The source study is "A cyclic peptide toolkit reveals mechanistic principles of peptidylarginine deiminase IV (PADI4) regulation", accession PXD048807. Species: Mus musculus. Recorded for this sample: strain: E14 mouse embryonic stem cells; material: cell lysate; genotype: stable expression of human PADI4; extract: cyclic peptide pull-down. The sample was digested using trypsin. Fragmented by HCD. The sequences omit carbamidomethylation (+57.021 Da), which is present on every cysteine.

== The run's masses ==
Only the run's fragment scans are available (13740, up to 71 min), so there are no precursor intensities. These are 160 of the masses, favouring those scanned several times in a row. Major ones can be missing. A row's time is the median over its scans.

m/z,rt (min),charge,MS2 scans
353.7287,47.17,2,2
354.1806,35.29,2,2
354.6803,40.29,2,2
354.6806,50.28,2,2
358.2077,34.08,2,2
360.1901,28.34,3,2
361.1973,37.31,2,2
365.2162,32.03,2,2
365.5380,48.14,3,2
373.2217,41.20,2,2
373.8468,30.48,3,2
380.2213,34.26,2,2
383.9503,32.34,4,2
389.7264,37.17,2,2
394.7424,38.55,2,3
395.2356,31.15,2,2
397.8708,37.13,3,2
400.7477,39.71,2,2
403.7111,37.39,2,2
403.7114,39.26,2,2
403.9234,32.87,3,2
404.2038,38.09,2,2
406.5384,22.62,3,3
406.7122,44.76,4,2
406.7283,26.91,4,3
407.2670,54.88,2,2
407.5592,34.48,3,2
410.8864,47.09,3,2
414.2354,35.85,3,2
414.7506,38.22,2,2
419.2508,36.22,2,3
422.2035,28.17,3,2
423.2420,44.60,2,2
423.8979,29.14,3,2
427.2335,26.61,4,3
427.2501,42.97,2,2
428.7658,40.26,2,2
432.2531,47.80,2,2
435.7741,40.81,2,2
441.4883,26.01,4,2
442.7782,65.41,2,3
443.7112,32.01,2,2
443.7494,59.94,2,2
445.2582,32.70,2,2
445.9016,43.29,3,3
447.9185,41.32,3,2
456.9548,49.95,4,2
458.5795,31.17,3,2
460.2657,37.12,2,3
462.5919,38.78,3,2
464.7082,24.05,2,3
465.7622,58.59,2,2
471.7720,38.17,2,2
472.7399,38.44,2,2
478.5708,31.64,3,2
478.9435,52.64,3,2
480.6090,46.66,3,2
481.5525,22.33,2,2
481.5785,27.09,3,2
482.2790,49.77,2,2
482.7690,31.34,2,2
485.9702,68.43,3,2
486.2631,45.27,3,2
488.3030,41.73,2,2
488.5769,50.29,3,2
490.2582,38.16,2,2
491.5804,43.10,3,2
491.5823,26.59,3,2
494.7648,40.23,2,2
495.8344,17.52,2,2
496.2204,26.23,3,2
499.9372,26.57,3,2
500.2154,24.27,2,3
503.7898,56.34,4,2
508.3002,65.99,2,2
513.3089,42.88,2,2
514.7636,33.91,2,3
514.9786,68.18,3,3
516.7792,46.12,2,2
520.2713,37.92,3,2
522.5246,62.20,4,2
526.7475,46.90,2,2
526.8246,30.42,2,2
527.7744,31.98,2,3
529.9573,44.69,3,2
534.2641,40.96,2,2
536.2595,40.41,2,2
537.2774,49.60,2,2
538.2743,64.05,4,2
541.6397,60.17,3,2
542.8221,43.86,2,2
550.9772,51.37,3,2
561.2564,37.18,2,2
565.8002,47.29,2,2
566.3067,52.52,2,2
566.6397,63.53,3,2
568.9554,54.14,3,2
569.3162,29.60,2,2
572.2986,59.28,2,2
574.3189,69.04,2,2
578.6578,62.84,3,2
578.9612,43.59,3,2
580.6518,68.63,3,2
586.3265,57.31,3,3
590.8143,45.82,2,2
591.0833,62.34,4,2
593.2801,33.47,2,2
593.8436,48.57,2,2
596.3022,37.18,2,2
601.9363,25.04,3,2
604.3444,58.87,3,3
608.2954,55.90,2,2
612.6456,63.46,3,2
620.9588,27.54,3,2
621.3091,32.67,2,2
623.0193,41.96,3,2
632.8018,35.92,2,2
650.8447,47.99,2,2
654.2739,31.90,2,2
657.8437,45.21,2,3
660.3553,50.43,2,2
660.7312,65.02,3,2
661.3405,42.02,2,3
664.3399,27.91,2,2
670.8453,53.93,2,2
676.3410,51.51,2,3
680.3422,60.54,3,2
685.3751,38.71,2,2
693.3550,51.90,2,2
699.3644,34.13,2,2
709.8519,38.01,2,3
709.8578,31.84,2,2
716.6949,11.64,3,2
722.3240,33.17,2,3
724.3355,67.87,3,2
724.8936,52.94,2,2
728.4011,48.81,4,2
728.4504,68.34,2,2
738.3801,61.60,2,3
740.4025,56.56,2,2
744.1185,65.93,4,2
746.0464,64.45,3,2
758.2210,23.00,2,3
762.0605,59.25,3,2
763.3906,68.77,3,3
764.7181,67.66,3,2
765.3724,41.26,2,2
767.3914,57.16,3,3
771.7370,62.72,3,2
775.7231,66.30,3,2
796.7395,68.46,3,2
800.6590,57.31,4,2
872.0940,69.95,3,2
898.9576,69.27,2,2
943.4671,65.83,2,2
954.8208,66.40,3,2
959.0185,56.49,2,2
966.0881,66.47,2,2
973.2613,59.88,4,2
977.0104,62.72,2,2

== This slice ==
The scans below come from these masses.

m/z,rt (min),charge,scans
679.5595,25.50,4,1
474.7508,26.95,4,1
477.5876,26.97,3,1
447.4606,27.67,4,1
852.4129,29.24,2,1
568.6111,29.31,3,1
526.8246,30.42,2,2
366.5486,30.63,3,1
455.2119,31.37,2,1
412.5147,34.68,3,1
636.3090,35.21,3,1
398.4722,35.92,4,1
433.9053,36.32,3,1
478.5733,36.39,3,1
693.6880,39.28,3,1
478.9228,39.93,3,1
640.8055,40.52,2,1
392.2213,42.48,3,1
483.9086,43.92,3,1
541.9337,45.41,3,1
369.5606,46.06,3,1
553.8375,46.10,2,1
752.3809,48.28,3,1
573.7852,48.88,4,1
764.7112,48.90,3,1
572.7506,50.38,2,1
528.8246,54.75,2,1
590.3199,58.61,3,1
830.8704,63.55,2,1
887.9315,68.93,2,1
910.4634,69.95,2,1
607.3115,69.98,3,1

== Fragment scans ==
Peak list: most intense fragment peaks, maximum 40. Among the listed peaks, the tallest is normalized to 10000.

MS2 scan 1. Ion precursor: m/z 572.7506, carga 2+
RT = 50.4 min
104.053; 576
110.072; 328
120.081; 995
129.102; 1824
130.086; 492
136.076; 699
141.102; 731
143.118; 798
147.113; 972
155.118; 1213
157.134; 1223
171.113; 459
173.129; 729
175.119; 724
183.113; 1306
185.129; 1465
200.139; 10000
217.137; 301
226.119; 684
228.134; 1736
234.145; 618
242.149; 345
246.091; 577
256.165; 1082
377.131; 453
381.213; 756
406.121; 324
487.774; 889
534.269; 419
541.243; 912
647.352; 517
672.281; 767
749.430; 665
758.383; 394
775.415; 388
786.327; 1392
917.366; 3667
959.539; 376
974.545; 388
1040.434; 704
Peptide call: NIMNMCFSK (99%)
Annotated peaks:
104.053,immonium M
120.081,immonium F
129.102,y1-H2O
130.086,y1-NH3
147.113,y1
200.139,a2
228.134,b2
234.145,y2
246.091,int. MN
377.131,int. MNM
381.213,y3
406.121,int. NMC
541.243,y4
672.281,y5
786.327,y6
917.366,y7

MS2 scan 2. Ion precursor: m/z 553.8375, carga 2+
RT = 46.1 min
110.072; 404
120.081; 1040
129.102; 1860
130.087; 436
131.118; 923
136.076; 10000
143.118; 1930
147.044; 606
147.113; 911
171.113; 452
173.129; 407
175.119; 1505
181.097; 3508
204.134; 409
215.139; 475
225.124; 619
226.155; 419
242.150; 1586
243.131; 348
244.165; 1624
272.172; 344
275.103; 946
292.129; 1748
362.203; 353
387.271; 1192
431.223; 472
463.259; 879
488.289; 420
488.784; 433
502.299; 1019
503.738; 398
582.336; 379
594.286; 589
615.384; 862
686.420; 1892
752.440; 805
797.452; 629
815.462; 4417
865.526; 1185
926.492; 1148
Peptide call: LQLGLHLQGK (90%)
Annotated peaks:
110.072,immonium H
129.102,y1-H2O
130.087,y1-NH3
147.113,y1
204.134,y2
225.124,b2-NH3
242.150,b2
488.784,y9-NH3++
582.336,y5
752.440,y7
865.526,y8

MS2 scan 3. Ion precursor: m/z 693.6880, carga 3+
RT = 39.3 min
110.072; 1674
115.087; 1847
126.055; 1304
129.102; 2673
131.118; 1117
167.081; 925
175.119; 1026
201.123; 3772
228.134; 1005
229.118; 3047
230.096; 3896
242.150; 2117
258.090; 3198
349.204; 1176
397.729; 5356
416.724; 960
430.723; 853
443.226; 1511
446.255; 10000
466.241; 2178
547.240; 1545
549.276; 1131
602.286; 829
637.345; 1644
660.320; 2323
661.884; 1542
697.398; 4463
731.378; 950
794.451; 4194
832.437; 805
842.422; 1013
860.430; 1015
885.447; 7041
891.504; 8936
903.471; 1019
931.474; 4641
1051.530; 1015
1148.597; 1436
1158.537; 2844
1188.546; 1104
Peptide call: NSAHHISLAPCPPPVTPQR (99%)
Annotated peaks:
110.072,immonium H
175.119,y1
201.123,int. IS
230.096,int. PC-CO
258.090,int. PC
349.204,y6++
397.729,y7++
430.723,b8++
446.255,y8++
466.241,b9++
547.240,b5
660.320,b6
697.398,y6
794.451,y7
832.437,a8
842.422,b8-H2O
860.430,b8
891.504,y8
931.474,b9
1051.530,y9
1148.597,y10
1188.546,b11

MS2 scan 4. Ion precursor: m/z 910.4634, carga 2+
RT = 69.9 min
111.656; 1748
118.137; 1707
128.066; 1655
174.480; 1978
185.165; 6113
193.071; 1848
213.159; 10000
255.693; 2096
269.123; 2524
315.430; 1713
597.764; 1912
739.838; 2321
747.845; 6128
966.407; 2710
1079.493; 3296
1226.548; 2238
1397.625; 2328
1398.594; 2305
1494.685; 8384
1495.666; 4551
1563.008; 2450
Peptide call: IVLPGNFLYCTFYGR (90%)
Annotated peaks:
185.165,a2
213.159,b2
269.123,int. PGN
747.845,y12++
966.407,y7
1079.493,y8
1226.548,y9
1397.625,y11
1494.685,y12

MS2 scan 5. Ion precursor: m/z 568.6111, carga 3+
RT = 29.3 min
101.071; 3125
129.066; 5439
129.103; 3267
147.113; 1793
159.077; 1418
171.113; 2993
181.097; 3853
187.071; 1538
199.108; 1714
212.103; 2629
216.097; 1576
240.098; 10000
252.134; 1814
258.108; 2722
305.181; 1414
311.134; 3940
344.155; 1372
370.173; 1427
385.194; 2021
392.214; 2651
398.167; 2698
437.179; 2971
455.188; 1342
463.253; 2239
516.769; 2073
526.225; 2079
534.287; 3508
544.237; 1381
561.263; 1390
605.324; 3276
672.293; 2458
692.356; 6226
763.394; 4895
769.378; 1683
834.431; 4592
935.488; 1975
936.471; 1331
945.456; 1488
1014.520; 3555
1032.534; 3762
Peptide call: EQASGAQPTAASAAASSAK (99%)
Annotated peaks:
101.071,immonium Q
129.066,int. GA
129.103,y1-H2O
147.113,y1
159.077,int. AS
171.113,int. PT-CO
181.097,int. PT-H2O
199.108,int. PT
216.097,int. ASG
240.098,b2-H2O
258.108,b2
305.181,y3
311.134,b3-H2O
344.155,int. QASG
392.214,y4
398.167,b4-H2O
455.188,b5-H2O
463.253,y5
516.769,y12++
526.225,b6-H2O
534.287,y6
544.237,b6
605.324,y7
672.293,b7
692.356,y8
763.394,y9
834.431,y10
1014.520,y12-H2O
1032.534,y12

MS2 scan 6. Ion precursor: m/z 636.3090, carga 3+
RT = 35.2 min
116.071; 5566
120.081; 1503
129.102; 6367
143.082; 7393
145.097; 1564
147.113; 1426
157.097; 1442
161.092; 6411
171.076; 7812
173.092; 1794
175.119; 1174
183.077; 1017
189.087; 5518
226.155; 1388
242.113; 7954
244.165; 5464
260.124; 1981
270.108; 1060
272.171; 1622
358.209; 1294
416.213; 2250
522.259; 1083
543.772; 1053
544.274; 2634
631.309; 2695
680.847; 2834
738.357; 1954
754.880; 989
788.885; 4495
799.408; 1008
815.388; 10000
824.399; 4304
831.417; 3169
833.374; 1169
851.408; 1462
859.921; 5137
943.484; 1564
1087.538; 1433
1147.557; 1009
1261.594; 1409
Peptide call: STAATDVNGFKPSGSENPK (99%)
Annotated peaks:
120.081,immonium F
129.102,y1-H2O
143.082,int. AA
145.097,int. TA-CO
147.113,y1
161.092,a2
171.076,b2-H2O
173.092,int. TA
189.087,b2
226.155,y2-H2O
242.113,b3-H2O
244.165,y2
260.124,b3
358.209,y3
631.309,y6
680.847,y13++
738.357,y14++
788.885,y15++
815.388,y8
824.399,y16++
851.408,y17-NH3++
859.921,y17++
943.484,y9

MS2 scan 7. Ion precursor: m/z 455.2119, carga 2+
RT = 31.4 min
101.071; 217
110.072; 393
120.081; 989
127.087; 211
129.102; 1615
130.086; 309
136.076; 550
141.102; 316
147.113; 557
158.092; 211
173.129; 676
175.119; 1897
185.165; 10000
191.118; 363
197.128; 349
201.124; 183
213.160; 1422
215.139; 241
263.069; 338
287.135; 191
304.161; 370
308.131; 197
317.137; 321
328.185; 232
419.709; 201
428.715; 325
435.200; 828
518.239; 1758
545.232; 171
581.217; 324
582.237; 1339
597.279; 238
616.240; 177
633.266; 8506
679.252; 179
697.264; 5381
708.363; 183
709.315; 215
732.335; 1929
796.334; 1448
Peptide call: LVDM(+15.99)MER (98%)
Annotated peaks:
158.092,y1-NH3
175.119,y1
185.165,a2
213.160,b2
263.069,int. DM(+15.99)
287.135,y2-NH3
304.161,y2
328.185,b3
435.200,y3
518.239,y4-CH4SO
582.237,y4
633.266,y5-CH4SO
679.252,y5-H2O
697.264,y5
732.335,y6-CH4SO
796.334,y6

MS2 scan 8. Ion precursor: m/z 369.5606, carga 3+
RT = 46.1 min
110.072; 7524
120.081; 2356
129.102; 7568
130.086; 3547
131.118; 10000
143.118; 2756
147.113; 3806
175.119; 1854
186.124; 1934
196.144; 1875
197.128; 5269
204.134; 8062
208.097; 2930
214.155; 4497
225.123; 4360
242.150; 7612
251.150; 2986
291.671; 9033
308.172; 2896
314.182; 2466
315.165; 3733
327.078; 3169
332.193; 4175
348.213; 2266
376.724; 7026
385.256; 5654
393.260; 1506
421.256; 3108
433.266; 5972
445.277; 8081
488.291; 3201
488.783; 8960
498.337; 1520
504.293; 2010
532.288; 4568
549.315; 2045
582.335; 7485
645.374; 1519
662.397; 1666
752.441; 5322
The same neutral mass as scan 2, in a different charge state and at about the same time. The peaks in common include scan 2's b2, y1, y2, y5 and y7.
Peptide call: LQLGLHLQGK (99%)
Annotated peaks:
110.072,immonium H
129.102,y1-H2O
130.086,y1-NH3
147.113,y1
186.124,y2-H2O
204.134,y2
214.155,a2
225.123,b2-NH3
242.150,b2
251.150,int. LH
291.671,y5++
308.172,int. GLH
314.182,y3-H2O
315.165,y3-NH3
332.193,y3
348.213,y6++
376.724,y7++
421.256,int. LGLH
433.266,y8++
445.277,y4
488.783,y9-NH3++
582.335,y5
645.374,b6-NH3
662.397,b6
752.441,y7

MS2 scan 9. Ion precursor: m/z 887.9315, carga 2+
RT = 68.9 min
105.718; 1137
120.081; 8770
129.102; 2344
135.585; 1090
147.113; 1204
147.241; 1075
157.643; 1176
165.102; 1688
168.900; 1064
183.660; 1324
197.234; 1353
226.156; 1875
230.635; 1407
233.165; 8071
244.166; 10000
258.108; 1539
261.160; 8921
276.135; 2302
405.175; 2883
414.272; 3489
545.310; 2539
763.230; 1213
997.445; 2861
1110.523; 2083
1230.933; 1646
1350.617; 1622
Peptide call: IFFQELCEYMGLPK (99%)
Annotated peaks:
120.081,immonium F
129.102,y1-H2O
147.113,y1
226.156,y2-H2O
233.165,a2
244.166,y2
258.108,int. QE
261.160,b2
276.135,int. FQ
405.175,int. FQE
414.272,y4
545.310,y5
997.445,y8
1110.523,y9
1350.617,y11-NH3

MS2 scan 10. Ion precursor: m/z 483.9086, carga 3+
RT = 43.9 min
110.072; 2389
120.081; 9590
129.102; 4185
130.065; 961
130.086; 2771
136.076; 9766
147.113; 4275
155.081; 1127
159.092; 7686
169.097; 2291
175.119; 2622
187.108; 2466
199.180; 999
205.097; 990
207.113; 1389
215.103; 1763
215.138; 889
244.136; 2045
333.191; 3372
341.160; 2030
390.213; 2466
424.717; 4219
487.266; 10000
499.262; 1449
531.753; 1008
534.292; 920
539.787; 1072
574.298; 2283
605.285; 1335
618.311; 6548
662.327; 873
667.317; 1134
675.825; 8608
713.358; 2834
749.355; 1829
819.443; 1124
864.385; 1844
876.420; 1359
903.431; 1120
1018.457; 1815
Peptide call: VDLRDNYSPGWK (99%)
Annotated peaks:
129.102,y1-H2O
130.086,y1-NH3
136.076,immonium Y
147.113,y1
155.081,int. PG
159.092,immonium W
187.108,a2
215.103,b2
244.136,y4++
333.191,y2
341.160,int. PGW
390.213,y3
487.266,y4
499.262,int. LRDN
574.298,y5
618.311,y10++
667.317,y11-NH3++
675.825,y11++
713.358,b6
876.420,b7

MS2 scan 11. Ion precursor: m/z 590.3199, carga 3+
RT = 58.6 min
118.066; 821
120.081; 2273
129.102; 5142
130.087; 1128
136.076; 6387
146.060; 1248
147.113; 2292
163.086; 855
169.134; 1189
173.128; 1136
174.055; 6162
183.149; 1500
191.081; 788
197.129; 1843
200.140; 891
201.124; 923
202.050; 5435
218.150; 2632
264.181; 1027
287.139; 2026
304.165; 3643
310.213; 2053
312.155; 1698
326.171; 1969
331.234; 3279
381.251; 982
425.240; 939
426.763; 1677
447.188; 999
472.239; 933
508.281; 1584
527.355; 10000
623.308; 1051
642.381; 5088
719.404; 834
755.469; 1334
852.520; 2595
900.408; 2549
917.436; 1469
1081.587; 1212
Peptide call: W(+31.99)LDLKDNPLDPVLAK (90%)
Annotated peaks:
129.102,y1-H2O
130.087,y1-NH3
147.113,y1
169.134,int. PV-CO
191.081,a1
197.129,int. PV
200.140,y2-H2O
201.124,y2-NH3
218.150,y2
264.181,y5++
304.165,a2
310.213,int. PVL
312.155,int. DPV
326.171,int. PLD
331.234,y3
381.251,int. PVLA
425.240,int. LDPV
426.763,y8++
447.188,b3
472.239,int. DLKD
527.355,y5
642.381,y6
719.404,y13++
755.469,y7
852.520,y8
900.408,b7-NH3
917.436,b7
1081.587,y10

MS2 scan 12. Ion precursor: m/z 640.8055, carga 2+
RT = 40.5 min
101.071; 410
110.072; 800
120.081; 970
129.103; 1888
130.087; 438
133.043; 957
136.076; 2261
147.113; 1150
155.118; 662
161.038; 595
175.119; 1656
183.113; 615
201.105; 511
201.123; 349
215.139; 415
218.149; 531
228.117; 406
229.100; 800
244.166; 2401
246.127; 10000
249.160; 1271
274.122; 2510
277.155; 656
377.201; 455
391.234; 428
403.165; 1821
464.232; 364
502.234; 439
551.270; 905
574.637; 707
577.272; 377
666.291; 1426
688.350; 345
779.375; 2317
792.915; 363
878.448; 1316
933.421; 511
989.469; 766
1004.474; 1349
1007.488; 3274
Peptide call: CIEVLDSSTEK (99%)
Annotated peaks:
129.103,y1-H2O
130.087,y1-NH3
133.043,a1
147.113,y1
246.127,a2
274.122,b2
377.201,y3
403.165,b3
464.232,y4
502.234,b4
551.270,y5
666.291,y6
779.375,y7
878.448,y8
989.469,y9-H2O
1007.488,y9

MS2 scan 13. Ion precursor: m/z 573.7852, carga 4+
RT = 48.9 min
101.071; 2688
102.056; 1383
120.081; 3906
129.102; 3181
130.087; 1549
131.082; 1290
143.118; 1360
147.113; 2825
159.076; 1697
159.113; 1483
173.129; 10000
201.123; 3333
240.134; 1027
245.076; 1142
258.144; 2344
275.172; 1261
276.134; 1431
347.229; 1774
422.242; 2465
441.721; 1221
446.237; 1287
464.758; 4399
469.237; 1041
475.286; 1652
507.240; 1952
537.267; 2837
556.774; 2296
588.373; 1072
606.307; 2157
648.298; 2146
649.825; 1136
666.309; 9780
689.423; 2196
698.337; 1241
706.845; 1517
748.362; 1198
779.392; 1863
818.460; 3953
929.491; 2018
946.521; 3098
Peptide call: ASEDLKTHMVVSNTLEDFQK (99%)
Annotated peaks:
101.071,immonium Q
102.056,immonium E
120.081,immonium F
129.102,y1-H2O
130.087,y1-NH3
131.082,a2
147.113,y1
159.076,b2
245.076,int. ED
258.144,y2-NH3
275.172,y2
276.134,int. FQ
422.242,y3
441.721,b8++
507.240,b9++
537.267,y4
556.774,b10++
606.307,b11++
648.298,y5-H2O
649.825,b12++
666.309,y5
698.337,b13-NH3++
706.845,b13++
748.362,b14-H2O++
779.392,y6

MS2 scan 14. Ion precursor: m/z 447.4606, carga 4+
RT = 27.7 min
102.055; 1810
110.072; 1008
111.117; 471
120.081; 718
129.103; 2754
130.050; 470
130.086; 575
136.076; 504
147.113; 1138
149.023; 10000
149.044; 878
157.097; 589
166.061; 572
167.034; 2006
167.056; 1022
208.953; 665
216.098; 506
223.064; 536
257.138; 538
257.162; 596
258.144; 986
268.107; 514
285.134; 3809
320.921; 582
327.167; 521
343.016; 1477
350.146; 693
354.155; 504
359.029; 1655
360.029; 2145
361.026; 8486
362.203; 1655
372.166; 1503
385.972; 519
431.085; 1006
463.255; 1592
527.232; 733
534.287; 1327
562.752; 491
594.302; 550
Peptide call: FHSPPDKDEAEATSQK (99%)
Annotated peaks:
102.055,immonium E
110.072,immonium H
120.081,immonium F
129.103,y1-H2O
130.086,y1-NH3
147.113,y1
257.138,a2
257.162,y2-H2O
258.144,y2-NH3
285.134,b2
354.155,b3-H2O
362.203,y3
372.166,b3
463.255,y4
527.232,b9++
534.287,y5
562.752,b10++

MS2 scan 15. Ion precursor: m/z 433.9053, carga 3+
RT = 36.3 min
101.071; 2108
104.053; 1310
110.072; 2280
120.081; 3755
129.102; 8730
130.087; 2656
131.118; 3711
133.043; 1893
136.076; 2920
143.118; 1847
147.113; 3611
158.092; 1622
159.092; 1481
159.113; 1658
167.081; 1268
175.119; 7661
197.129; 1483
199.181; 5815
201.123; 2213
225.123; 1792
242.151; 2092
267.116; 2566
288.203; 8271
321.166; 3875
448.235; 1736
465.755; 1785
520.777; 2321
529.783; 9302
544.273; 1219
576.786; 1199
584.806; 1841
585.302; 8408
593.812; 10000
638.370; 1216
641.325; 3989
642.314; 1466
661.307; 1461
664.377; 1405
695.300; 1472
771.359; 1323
Peptide call: LQQLRDEELR (99%)
Annotated peaks:
101.071,immonium Q
158.092,y1-NH3
175.119,y1
225.123,b2-NH3
242.151,b2
288.203,y2
465.755,y7++
520.777,y8-H2O++
529.783,y8++
584.806,y9-H2O++
585.302,y9-NH3++
593.812,y9++

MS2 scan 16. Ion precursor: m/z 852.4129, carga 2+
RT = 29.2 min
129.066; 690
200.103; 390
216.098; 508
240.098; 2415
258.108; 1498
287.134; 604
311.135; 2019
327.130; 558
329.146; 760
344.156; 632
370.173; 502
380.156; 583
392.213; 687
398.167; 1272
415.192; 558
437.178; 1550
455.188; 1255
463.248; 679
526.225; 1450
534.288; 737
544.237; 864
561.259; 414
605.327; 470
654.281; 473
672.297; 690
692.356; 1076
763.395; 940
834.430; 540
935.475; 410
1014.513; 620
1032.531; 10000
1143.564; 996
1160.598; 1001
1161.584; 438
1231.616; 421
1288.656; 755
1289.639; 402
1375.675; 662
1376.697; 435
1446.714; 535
The same neutral mass as scan 5, at another charge and at about the same time. Shared peaks include scan 5's y4, y5, y6, y7, y8, y9, y10 and y12.
Peptide call: EQASGAQPTAASAAASSAK (99%)
Annotated peaks:
129.066,int. GA
200.103,int. QA
216.098,int. ASG
240.098,b2-H2O
258.108,b2
287.134,int. QAS
311.135,b3-H2O
329.146,b3
344.156,int. QASG
392.213,y4
398.167,b4-H2O
455.188,b5-H2O
463.248,y5
526.225,b6-H2O
534.288,y6
544.237,b6
605.327,y7
654.281,b7-H2O
672.297,b7
692.356,y8
763.395,y9
834.430,y10
935.475,y11
1014.513,y12-H2O
1032.531,y12
1143.564,y13-NH3
1160.598,y13
1231.616,y14
1288.656,y15
1375.675,y16
1446.714,y17

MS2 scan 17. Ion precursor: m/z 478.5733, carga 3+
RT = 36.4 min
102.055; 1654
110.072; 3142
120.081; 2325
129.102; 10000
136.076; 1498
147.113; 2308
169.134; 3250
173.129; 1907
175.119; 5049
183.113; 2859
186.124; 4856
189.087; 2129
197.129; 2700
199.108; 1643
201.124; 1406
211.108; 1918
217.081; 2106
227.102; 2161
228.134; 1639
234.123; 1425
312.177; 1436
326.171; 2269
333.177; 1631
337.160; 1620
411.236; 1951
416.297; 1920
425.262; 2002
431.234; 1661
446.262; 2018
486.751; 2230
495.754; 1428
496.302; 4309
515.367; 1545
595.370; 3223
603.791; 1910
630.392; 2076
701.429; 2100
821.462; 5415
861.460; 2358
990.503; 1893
Peptide call: LNSEECADVLKR (99%)
Annotated peaks:
102.055,immonium E
175.119,y1
211.108,b2-NH3
228.134,b2
416.297,y3
431.234,y7++
486.751,y8-H2O++
495.754,y8++
515.367,y4
603.791,y10++
630.392,y5
701.429,y6
861.460,y7
990.503,y8

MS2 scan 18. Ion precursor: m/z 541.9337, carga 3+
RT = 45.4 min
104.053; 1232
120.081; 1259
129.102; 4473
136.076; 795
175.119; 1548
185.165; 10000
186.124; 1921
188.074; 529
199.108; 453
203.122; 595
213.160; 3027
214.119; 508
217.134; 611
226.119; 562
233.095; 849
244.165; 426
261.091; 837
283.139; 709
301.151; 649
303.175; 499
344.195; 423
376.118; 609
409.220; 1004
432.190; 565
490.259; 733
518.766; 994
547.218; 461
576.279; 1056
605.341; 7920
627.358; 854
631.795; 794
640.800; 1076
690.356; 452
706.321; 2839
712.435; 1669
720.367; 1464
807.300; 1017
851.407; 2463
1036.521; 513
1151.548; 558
Peptide call: LVMEDGKMDPVAYR (99%)
Annotated peaks:
104.053,immonium M
136.076,immonium Y
175.119,y1
185.165,a2
186.124,int. GK
213.160,b2
233.095,int. ME-CO
261.091,int. ME
301.151,int. DGK
303.175,y5++
376.118,int. MED
409.220,y3
432.190,int. DGKM
490.259,y8++
518.766,y9++
576.279,y10++
605.341,y5
631.795,y11-H2O++
640.800,y11++
706.321,y12++
720.367,y6
851.407,y7
1036.521,y9
1151.548,y10

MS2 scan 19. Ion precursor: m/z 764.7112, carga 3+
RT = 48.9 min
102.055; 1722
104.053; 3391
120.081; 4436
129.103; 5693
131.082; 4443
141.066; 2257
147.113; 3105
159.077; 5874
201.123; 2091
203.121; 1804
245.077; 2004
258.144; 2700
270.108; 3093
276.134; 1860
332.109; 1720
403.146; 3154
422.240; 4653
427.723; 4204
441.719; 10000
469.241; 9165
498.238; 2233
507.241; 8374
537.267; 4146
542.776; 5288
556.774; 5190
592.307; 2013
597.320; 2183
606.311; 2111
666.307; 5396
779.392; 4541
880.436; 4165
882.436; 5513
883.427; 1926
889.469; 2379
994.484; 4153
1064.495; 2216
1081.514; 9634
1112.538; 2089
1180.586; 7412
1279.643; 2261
The same neutral mass as scan 13, in a different charge state and at about the same time. The peaks in common include that scan's b9++, b10++, b11++, y1, y3, y4, y5 and y6.
Peptide call: ASEDLKTHMVVSNTLEDFQK (99%)
Annotated peaks:
102.055,immonium E
104.053,immonium M
120.081,immonium F
129.103,y1-H2O
131.082,a2
141.066,b2-H2O
147.113,y1
159.077,b2
245.077,int. ED
258.144,y2-NH3
270.108,b3-H2O
276.134,int. FQ
332.109,int. SED
403.146,b4
422.240,y3
441.719,b8++
498.238,b9-H2O++
507.241,b9++
537.267,y4
556.774,b10++
606.311,b11++
666.307,y5
779.392,y6
880.436,y7
882.436,b8
994.484,y8
1064.495,y9-NH3
1081.514,y9
1112.538,b10
1180.586,y10
1279.643,y11

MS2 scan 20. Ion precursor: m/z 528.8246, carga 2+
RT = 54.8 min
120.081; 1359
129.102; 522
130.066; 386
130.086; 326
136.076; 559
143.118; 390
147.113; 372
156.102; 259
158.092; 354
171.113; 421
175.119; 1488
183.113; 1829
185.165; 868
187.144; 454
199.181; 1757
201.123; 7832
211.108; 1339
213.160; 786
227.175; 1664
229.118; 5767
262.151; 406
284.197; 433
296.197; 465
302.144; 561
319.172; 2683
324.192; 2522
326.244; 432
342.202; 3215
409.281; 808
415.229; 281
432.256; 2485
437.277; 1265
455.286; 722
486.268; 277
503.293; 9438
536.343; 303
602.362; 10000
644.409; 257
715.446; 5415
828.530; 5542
Peptide call: EVLLVALGSR (99%)
Annotated peaks:
143.118,int. VA-CO
158.092,y1-NH3
171.113,int. VA
175.119,y1
185.165,int. VL-CO
199.181,int. LL-CO
201.123,a2
211.108,b2-H2O
213.160,int. VL
227.175,int. LL
229.118,b2
262.151,y2
284.197,int. LVA
302.144,y3-NH3
319.172,y3
324.192,b3-H2O
326.244,int. VLL
342.202,b3
415.229,y4-NH3
432.256,y4
437.277,b4-H2O
455.286,b4
486.268,y5-NH3
503.293,y5
536.343,b5-H2O
602.362,y6
715.446,y7
828.530,y8

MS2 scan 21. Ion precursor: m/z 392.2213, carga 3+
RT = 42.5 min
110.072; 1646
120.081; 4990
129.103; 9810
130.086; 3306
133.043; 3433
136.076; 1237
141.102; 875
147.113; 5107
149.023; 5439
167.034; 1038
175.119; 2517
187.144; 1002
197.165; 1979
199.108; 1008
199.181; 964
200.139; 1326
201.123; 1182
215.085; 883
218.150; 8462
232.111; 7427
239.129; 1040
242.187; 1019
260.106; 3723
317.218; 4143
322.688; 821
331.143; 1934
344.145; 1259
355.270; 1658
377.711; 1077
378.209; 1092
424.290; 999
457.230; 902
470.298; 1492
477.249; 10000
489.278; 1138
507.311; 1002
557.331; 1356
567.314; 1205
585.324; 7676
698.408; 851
Peptide call: KILDDICVAK (99%)
Annotated peaks:
129.103,y1-H2O
130.086,y1-NH3
133.043,immonium C(cam)
147.113,y1
200.139,y2-H2O
201.123,y2-NH3
218.150,y2
232.111,int. CV-CO
239.129,y4++
242.187,b2
260.106,int. CV
317.218,y3
331.143,int. CVA
344.145,int. LDD
355.270,b3
457.230,int. ILDD
470.298,b4
477.249,y4
557.331,a5
567.314,b5-H2O
585.324,b5
698.408,b6

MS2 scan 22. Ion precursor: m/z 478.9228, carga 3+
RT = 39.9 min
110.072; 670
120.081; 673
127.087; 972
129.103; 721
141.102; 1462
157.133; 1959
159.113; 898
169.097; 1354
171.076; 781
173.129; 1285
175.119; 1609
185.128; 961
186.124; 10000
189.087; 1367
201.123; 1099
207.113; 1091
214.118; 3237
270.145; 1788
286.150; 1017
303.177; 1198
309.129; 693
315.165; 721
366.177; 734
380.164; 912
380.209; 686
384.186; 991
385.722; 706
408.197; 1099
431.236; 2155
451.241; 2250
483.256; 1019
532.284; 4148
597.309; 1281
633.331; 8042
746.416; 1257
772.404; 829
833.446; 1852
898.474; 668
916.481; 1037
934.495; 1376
Peptide call: NVTSVTSLTTQQR (99%)
Annotated peaks:
171.076,int. TS-H2O
173.129,int. VT-CO
175.119,y1
186.124,a2
189.087,int. TS
201.123,int. VT
214.118,b2
286.150,y2-NH3
303.177,y2
315.165,b3
384.186,b4-H2O
431.236,y3
483.256,b5-H2O
532.284,y4
633.331,y5
746.416,y6
833.446,y7
916.481,y8-H2O
934.495,y8

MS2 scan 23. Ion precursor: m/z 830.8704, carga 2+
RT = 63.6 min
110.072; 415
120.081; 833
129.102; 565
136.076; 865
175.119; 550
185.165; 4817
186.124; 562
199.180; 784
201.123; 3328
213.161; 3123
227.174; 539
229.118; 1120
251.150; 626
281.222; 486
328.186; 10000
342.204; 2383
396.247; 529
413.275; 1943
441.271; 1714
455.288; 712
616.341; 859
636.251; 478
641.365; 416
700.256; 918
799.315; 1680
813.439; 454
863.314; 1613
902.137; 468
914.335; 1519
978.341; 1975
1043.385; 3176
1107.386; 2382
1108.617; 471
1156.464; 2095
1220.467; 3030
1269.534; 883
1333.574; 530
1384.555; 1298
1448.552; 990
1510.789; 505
Peptide call: VLDILEDYCM(+15.99)W(+31.99)R (90%)
Annotated peaks:
136.076,immonium Y
175.119,y1
185.165,a2
199.180,int. IL-CO
201.123,int. LD-CO
213.161,b2
227.174,int. IL
229.118,int. LD
328.186,b3
342.204,int. LDI
413.275,a4
441.271,b4
455.288,int. LDIL
700.256,y4
799.315,y5-CH4SO
863.314,y5
978.341,y6
1043.385,y7-CH4SO
1107.386,y7
1220.467,y8
1333.574,y9

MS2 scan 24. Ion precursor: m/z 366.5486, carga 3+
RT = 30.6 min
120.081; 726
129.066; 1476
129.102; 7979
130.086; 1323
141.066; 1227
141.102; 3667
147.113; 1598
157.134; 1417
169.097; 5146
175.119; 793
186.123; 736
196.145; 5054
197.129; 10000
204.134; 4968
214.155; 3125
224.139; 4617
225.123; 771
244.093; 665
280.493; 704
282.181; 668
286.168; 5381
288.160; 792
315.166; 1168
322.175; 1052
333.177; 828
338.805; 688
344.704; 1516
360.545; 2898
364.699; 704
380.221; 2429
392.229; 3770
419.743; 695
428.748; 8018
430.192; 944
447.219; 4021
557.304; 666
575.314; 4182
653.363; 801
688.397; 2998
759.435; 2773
Peptide call: QLPAIKNEGK (99%)
Annotated peaks:
129.102,y1-H2O
130.086,y1-NH3
141.102,int. PA-CO
147.113,y1
169.097,int. PA
186.123,y2-H2O
204.134,y2
214.155,a2
224.139,b2-H2O
225.123,b2-NH3
244.093,int. NE
282.181,int. LPA
286.168,y8+++
288.160,y5++
315.166,y3-H2O
322.175,b3-NH3
333.177,y3
344.704,y6++
360.545,precursor-H2O+++
380.221,y7++
392.229,b4-H2O
419.743,y8-H2O++
428.748,y8++
430.192,y4-NH3
447.219,y4
557.304,y5-H2O
575.314,y5
653.363,int. PAIKNE
688.397,y6
759.435,y7

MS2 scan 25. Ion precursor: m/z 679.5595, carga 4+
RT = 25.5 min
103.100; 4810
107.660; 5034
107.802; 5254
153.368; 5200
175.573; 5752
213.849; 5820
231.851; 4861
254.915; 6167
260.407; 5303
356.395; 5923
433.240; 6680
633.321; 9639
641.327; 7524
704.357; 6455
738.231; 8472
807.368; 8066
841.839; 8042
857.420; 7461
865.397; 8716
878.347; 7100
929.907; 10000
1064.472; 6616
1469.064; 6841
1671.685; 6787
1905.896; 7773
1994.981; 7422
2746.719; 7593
Peptide call: KAQGGQASEEGADRNGGPGEDAAEGQTK (90%)
Annotated peaks:
433.240,y4
633.321,y6
641.327,b7
704.357,y7
807.368,b17++
857.420,b9
865.397,y18++
929.907,y19++
1064.472,y22-H2O++

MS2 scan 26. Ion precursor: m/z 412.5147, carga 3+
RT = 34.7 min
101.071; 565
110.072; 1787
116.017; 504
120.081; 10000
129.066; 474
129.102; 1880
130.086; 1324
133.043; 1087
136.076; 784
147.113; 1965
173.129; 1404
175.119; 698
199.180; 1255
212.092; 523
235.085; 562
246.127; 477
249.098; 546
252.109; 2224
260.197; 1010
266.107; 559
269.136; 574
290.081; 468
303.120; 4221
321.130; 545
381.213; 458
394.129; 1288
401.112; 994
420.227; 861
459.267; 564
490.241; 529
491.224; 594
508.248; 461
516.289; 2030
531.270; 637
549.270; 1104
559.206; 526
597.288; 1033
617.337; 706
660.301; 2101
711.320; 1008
Peptide call: HNCFQECLK (99%)
Annotated peaks:
101.071,immonium Q
110.072,immonium H
120.081,immonium F
129.102,y1-H2O
130.086,y1-NH3
133.043,immonium C(cam)
147.113,y1
235.085,b2-NH3
252.109,b2
260.197,y2
290.081,int. EC
394.129,b3-H2O
420.227,y3
549.270,y4
559.206,b4
660.301,y5-NH3

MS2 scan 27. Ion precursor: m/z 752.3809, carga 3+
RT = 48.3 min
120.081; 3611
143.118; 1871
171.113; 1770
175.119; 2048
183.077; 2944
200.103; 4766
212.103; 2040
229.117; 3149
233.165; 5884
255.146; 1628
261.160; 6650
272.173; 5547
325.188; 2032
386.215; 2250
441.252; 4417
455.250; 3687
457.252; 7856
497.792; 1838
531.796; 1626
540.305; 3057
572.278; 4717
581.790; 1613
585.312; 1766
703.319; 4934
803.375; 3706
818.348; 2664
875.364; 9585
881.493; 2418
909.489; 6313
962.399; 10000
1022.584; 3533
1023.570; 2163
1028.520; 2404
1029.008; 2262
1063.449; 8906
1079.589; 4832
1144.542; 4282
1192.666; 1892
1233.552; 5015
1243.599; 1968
Peptide call: AQTQRPNLIGLTSGDMDANPR (99%)
Annotated peaks:
143.118,int. IG-CO
171.113,int. IG
175.119,y1
183.077,b2-NH3
200.103,b2
212.103,int. PN
255.146,y2-NH3
272.173,y2
325.188,int. PNL
386.215,y3
455.250,b8++
457.252,y4
540.305,b10++
572.278,y5
585.312,b5
703.319,y6
818.348,y7
875.364,y8
881.493,a8
909.489,b8
962.399,y9
1022.584,b9
1028.520,y19++
1063.449,y10
1079.589,b10
1233.552,y12

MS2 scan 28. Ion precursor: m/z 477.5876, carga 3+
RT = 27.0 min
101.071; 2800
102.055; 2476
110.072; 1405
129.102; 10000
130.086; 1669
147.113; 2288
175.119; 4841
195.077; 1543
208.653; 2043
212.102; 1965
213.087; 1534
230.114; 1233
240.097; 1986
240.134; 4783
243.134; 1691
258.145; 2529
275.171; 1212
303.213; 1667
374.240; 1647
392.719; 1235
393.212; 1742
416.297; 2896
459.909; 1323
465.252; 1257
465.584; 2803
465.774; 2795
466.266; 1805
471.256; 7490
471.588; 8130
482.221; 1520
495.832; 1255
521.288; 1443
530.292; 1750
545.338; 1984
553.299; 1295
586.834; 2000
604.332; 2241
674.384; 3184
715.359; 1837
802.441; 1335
Peptide call: EKLEAQQTEVQK (90%)
Annotated peaks:
101.071,immonium Q
102.055,a1
129.102,y1-H2O
130.086,y1-NH3
147.113,y1
240.134,b2-H2O
258.145,b2
275.171,y2
374.240,y3
471.588,precursor-H2O+++
553.299,b5-H2O
604.332,y5
715.359,y6-NH3

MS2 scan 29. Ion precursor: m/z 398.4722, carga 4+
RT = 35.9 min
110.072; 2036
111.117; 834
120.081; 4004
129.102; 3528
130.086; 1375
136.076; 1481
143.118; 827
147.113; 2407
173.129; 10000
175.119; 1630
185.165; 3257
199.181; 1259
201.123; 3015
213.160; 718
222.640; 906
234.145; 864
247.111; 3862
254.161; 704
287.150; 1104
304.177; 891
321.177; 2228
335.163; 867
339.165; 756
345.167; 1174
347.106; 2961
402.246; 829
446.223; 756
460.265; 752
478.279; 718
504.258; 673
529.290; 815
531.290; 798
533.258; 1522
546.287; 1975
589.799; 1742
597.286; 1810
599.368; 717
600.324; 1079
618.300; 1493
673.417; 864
Peptide call: IVSLLSSHAHPSSQK (90%)
Annotated peaks:
110.072,immonium H
129.102,y1-H2O
130.086,y1-NH3
147.113,y1
185.165,a2
213.160,b2
446.223,y8++
533.258,y10++
546.287,y5
589.799,y11++

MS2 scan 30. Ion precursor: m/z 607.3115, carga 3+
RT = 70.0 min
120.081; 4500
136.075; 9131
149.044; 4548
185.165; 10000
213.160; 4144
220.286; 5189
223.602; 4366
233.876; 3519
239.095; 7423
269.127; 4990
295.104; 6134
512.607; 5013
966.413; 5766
Peptide call: IVLPGNFLYCTFYGR (60%) / something else (40%)
Annotated peaks:
120.081,immonium F
136.075,immonium Y
185.165,a2
213.160,b2
966.413,y7

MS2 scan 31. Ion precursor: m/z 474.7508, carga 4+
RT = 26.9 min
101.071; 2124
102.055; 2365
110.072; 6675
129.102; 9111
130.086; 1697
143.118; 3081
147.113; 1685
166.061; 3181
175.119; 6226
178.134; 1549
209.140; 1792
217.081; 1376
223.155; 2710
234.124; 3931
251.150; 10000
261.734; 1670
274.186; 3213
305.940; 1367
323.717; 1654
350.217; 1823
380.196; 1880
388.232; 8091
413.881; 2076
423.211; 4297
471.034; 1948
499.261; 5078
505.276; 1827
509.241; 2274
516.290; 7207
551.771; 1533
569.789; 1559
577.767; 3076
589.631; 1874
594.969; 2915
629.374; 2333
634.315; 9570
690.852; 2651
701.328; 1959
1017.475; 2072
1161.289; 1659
Peptide call: LHVKEHQHEEIQNVR (99%)
Annotated peaks:
101.071,immonium Q
102.055,immonium E
110.072,immonium H
175.119,y1
223.155,a2
251.150,b2
274.186,y2
350.217,b3
380.196,b9+++
388.232,y3
423.211,b10+++
499.261,y4-NH3
505.276,b8++
516.290,y4
569.789,b9++
594.969,y14+++
629.374,y5
634.315,b10++
690.852,b11++
701.328,y11-NH3++

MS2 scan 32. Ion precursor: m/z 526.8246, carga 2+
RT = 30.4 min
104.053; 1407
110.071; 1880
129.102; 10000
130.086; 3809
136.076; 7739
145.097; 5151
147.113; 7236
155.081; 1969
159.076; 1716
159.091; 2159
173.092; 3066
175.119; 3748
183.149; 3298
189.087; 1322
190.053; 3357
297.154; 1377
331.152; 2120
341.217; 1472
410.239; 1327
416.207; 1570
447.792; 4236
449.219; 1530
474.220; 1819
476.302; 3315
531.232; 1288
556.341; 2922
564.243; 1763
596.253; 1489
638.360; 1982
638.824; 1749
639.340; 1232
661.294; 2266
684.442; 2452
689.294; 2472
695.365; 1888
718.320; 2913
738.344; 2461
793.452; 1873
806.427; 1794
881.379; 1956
Peptide call: TGPIKPQAIK (99%)
Annotated peaks:
129.102,y1-H2O
130.086,y1-NH3
147.113,y1
159.076,b2
297.154,int. PQA
410.239,int. PQAI
447.792,y8++
476.302,y9++
556.341,y5
684.442,y6
793.452,b8

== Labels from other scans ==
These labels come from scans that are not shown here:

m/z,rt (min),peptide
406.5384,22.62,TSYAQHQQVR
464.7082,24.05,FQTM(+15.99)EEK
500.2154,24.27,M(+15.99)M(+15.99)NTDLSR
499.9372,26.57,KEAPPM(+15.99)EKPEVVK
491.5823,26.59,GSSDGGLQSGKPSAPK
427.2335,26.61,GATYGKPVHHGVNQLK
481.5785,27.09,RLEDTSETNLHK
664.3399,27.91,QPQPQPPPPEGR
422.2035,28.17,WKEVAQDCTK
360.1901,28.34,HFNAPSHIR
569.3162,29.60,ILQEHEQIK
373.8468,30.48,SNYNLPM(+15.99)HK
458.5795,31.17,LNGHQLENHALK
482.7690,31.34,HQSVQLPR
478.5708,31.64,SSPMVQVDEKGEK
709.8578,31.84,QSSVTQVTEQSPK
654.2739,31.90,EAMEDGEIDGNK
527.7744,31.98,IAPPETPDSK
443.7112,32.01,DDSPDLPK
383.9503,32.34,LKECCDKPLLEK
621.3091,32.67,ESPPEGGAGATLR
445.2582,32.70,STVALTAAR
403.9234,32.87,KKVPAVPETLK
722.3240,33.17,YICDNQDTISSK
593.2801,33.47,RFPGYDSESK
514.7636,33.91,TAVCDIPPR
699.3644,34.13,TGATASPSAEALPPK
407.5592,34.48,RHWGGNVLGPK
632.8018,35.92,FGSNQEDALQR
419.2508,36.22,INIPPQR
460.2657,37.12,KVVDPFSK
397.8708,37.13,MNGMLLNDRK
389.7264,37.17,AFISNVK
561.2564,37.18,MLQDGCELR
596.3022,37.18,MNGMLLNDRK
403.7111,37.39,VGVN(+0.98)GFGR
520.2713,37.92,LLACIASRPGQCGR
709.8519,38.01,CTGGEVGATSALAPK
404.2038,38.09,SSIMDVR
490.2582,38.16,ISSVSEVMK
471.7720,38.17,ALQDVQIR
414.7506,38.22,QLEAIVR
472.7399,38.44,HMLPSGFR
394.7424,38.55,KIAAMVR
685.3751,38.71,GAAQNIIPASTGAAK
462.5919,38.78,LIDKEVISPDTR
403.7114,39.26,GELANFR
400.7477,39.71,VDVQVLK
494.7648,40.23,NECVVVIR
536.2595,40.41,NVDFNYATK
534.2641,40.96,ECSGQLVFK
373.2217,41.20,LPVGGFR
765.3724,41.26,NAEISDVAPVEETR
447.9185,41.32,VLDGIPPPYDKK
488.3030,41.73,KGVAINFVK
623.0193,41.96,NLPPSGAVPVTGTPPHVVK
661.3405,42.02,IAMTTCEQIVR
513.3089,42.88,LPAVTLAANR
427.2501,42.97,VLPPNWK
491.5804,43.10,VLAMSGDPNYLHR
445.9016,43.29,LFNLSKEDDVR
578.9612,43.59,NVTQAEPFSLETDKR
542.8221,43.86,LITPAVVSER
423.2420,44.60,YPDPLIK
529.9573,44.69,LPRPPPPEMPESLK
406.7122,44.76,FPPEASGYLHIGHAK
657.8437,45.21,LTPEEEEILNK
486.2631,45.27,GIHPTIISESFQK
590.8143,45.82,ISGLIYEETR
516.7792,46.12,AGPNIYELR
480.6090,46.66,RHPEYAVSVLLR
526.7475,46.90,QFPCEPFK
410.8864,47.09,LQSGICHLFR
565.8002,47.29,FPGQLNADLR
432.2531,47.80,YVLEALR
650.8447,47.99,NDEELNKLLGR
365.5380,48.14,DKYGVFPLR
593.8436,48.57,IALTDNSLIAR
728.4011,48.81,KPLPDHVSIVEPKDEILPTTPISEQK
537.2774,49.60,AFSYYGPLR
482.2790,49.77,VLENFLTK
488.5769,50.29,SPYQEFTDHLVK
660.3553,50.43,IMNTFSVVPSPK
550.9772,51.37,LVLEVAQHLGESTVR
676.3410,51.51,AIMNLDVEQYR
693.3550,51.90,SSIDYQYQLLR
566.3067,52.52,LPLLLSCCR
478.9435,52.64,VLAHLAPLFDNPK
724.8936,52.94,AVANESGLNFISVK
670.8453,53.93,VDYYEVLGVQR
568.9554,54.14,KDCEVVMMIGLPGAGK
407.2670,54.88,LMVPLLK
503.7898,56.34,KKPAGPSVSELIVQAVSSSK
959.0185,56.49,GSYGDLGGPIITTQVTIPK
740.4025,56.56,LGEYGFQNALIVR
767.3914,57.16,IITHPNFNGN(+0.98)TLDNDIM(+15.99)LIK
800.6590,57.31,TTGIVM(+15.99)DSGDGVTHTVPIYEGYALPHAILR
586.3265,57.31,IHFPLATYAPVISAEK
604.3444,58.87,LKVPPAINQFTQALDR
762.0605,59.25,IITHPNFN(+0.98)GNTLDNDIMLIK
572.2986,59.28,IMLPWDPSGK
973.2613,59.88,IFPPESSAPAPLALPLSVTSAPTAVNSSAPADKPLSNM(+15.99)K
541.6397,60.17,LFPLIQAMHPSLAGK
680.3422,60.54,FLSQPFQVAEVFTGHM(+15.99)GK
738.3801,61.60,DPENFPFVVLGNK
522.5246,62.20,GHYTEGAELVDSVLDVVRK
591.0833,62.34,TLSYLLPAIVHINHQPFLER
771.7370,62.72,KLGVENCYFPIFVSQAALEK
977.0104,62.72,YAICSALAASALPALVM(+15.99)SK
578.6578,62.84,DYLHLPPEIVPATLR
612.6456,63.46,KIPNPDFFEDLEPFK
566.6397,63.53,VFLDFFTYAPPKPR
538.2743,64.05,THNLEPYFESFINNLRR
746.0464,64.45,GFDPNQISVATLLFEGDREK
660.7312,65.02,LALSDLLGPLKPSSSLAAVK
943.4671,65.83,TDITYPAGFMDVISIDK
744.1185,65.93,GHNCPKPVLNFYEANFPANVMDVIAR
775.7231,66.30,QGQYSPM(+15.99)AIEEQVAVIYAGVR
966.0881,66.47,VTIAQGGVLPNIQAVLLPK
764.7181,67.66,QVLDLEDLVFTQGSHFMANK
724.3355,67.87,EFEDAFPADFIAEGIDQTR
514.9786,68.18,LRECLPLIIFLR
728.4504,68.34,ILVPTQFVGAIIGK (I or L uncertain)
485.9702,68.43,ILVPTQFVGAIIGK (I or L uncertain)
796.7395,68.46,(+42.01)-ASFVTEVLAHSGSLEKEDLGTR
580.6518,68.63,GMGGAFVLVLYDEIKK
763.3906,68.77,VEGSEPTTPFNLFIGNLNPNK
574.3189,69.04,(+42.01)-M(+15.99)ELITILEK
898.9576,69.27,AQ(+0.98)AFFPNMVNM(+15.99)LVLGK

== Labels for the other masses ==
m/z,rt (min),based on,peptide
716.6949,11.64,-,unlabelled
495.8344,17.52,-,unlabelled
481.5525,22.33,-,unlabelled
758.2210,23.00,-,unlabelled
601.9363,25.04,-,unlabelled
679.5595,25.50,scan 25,KAQGGQASEEGADRNGGPGEDAAEGQTK
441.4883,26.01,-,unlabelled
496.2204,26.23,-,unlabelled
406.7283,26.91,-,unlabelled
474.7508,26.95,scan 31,LHVKEHQHEEIQNVR
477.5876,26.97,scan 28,EKLEAQQTEVQK
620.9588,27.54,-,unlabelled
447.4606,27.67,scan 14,FHSPPDKDEAEATSQK
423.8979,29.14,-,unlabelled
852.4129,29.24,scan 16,EQASGAQPTAASAAASSAK
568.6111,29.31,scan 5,EQASGAQPTAASAAASSAK
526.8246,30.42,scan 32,TGPIKPQAIK
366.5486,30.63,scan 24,QLPAIKNEGK
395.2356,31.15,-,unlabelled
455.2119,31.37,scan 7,LVDM(+15.99)MER
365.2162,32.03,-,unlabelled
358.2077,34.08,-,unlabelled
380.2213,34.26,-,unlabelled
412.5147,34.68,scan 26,HNCFQECLK
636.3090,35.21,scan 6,STAATDVNGFKPSGSENPK
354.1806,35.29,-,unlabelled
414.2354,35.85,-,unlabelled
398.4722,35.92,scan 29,IVSLLSSHAHPSSQK
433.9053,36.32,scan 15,LQQLRDEELR
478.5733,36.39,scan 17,LNSEECADVLKR
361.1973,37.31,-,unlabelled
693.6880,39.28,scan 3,NSAHHISLAPCPPPVTPQR
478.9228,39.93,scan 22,NVTSVTSLTTQQR
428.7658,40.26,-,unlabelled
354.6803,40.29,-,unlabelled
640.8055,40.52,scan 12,CIEVLDSSTEK
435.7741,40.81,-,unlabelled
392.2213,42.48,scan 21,KILDDICVAK
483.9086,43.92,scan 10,VDLRDNYSPGWK
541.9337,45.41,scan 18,LVMEDGKMDPVAYR
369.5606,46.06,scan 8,LQLGLHLQGK
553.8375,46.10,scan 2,LQLGLHLQGK
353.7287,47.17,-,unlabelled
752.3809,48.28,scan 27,AQTQRPNLIGLTSGDMDANPR
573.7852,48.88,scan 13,ASEDLKTHMVVSNTLEDFQK
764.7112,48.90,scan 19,ASEDLKTHMVVSNTLEDFQK
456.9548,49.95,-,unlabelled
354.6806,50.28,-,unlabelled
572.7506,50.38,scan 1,NIMNMCFSK
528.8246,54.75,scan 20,EVLLVALGSR
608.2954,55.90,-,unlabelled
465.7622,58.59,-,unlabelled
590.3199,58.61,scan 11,W(+31.99)LDLKDNPLDPVLAK
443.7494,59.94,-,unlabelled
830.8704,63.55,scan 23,VLDILEDYCM(+15.99)W(+31.99)R
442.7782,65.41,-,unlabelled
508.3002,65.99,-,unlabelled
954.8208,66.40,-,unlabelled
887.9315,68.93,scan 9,IFFQELCEYMGLPK
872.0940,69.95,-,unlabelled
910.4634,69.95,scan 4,IVLPGNFLYCTFYGR
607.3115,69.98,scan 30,IVLPGNFLYCTFYGR (uncertain)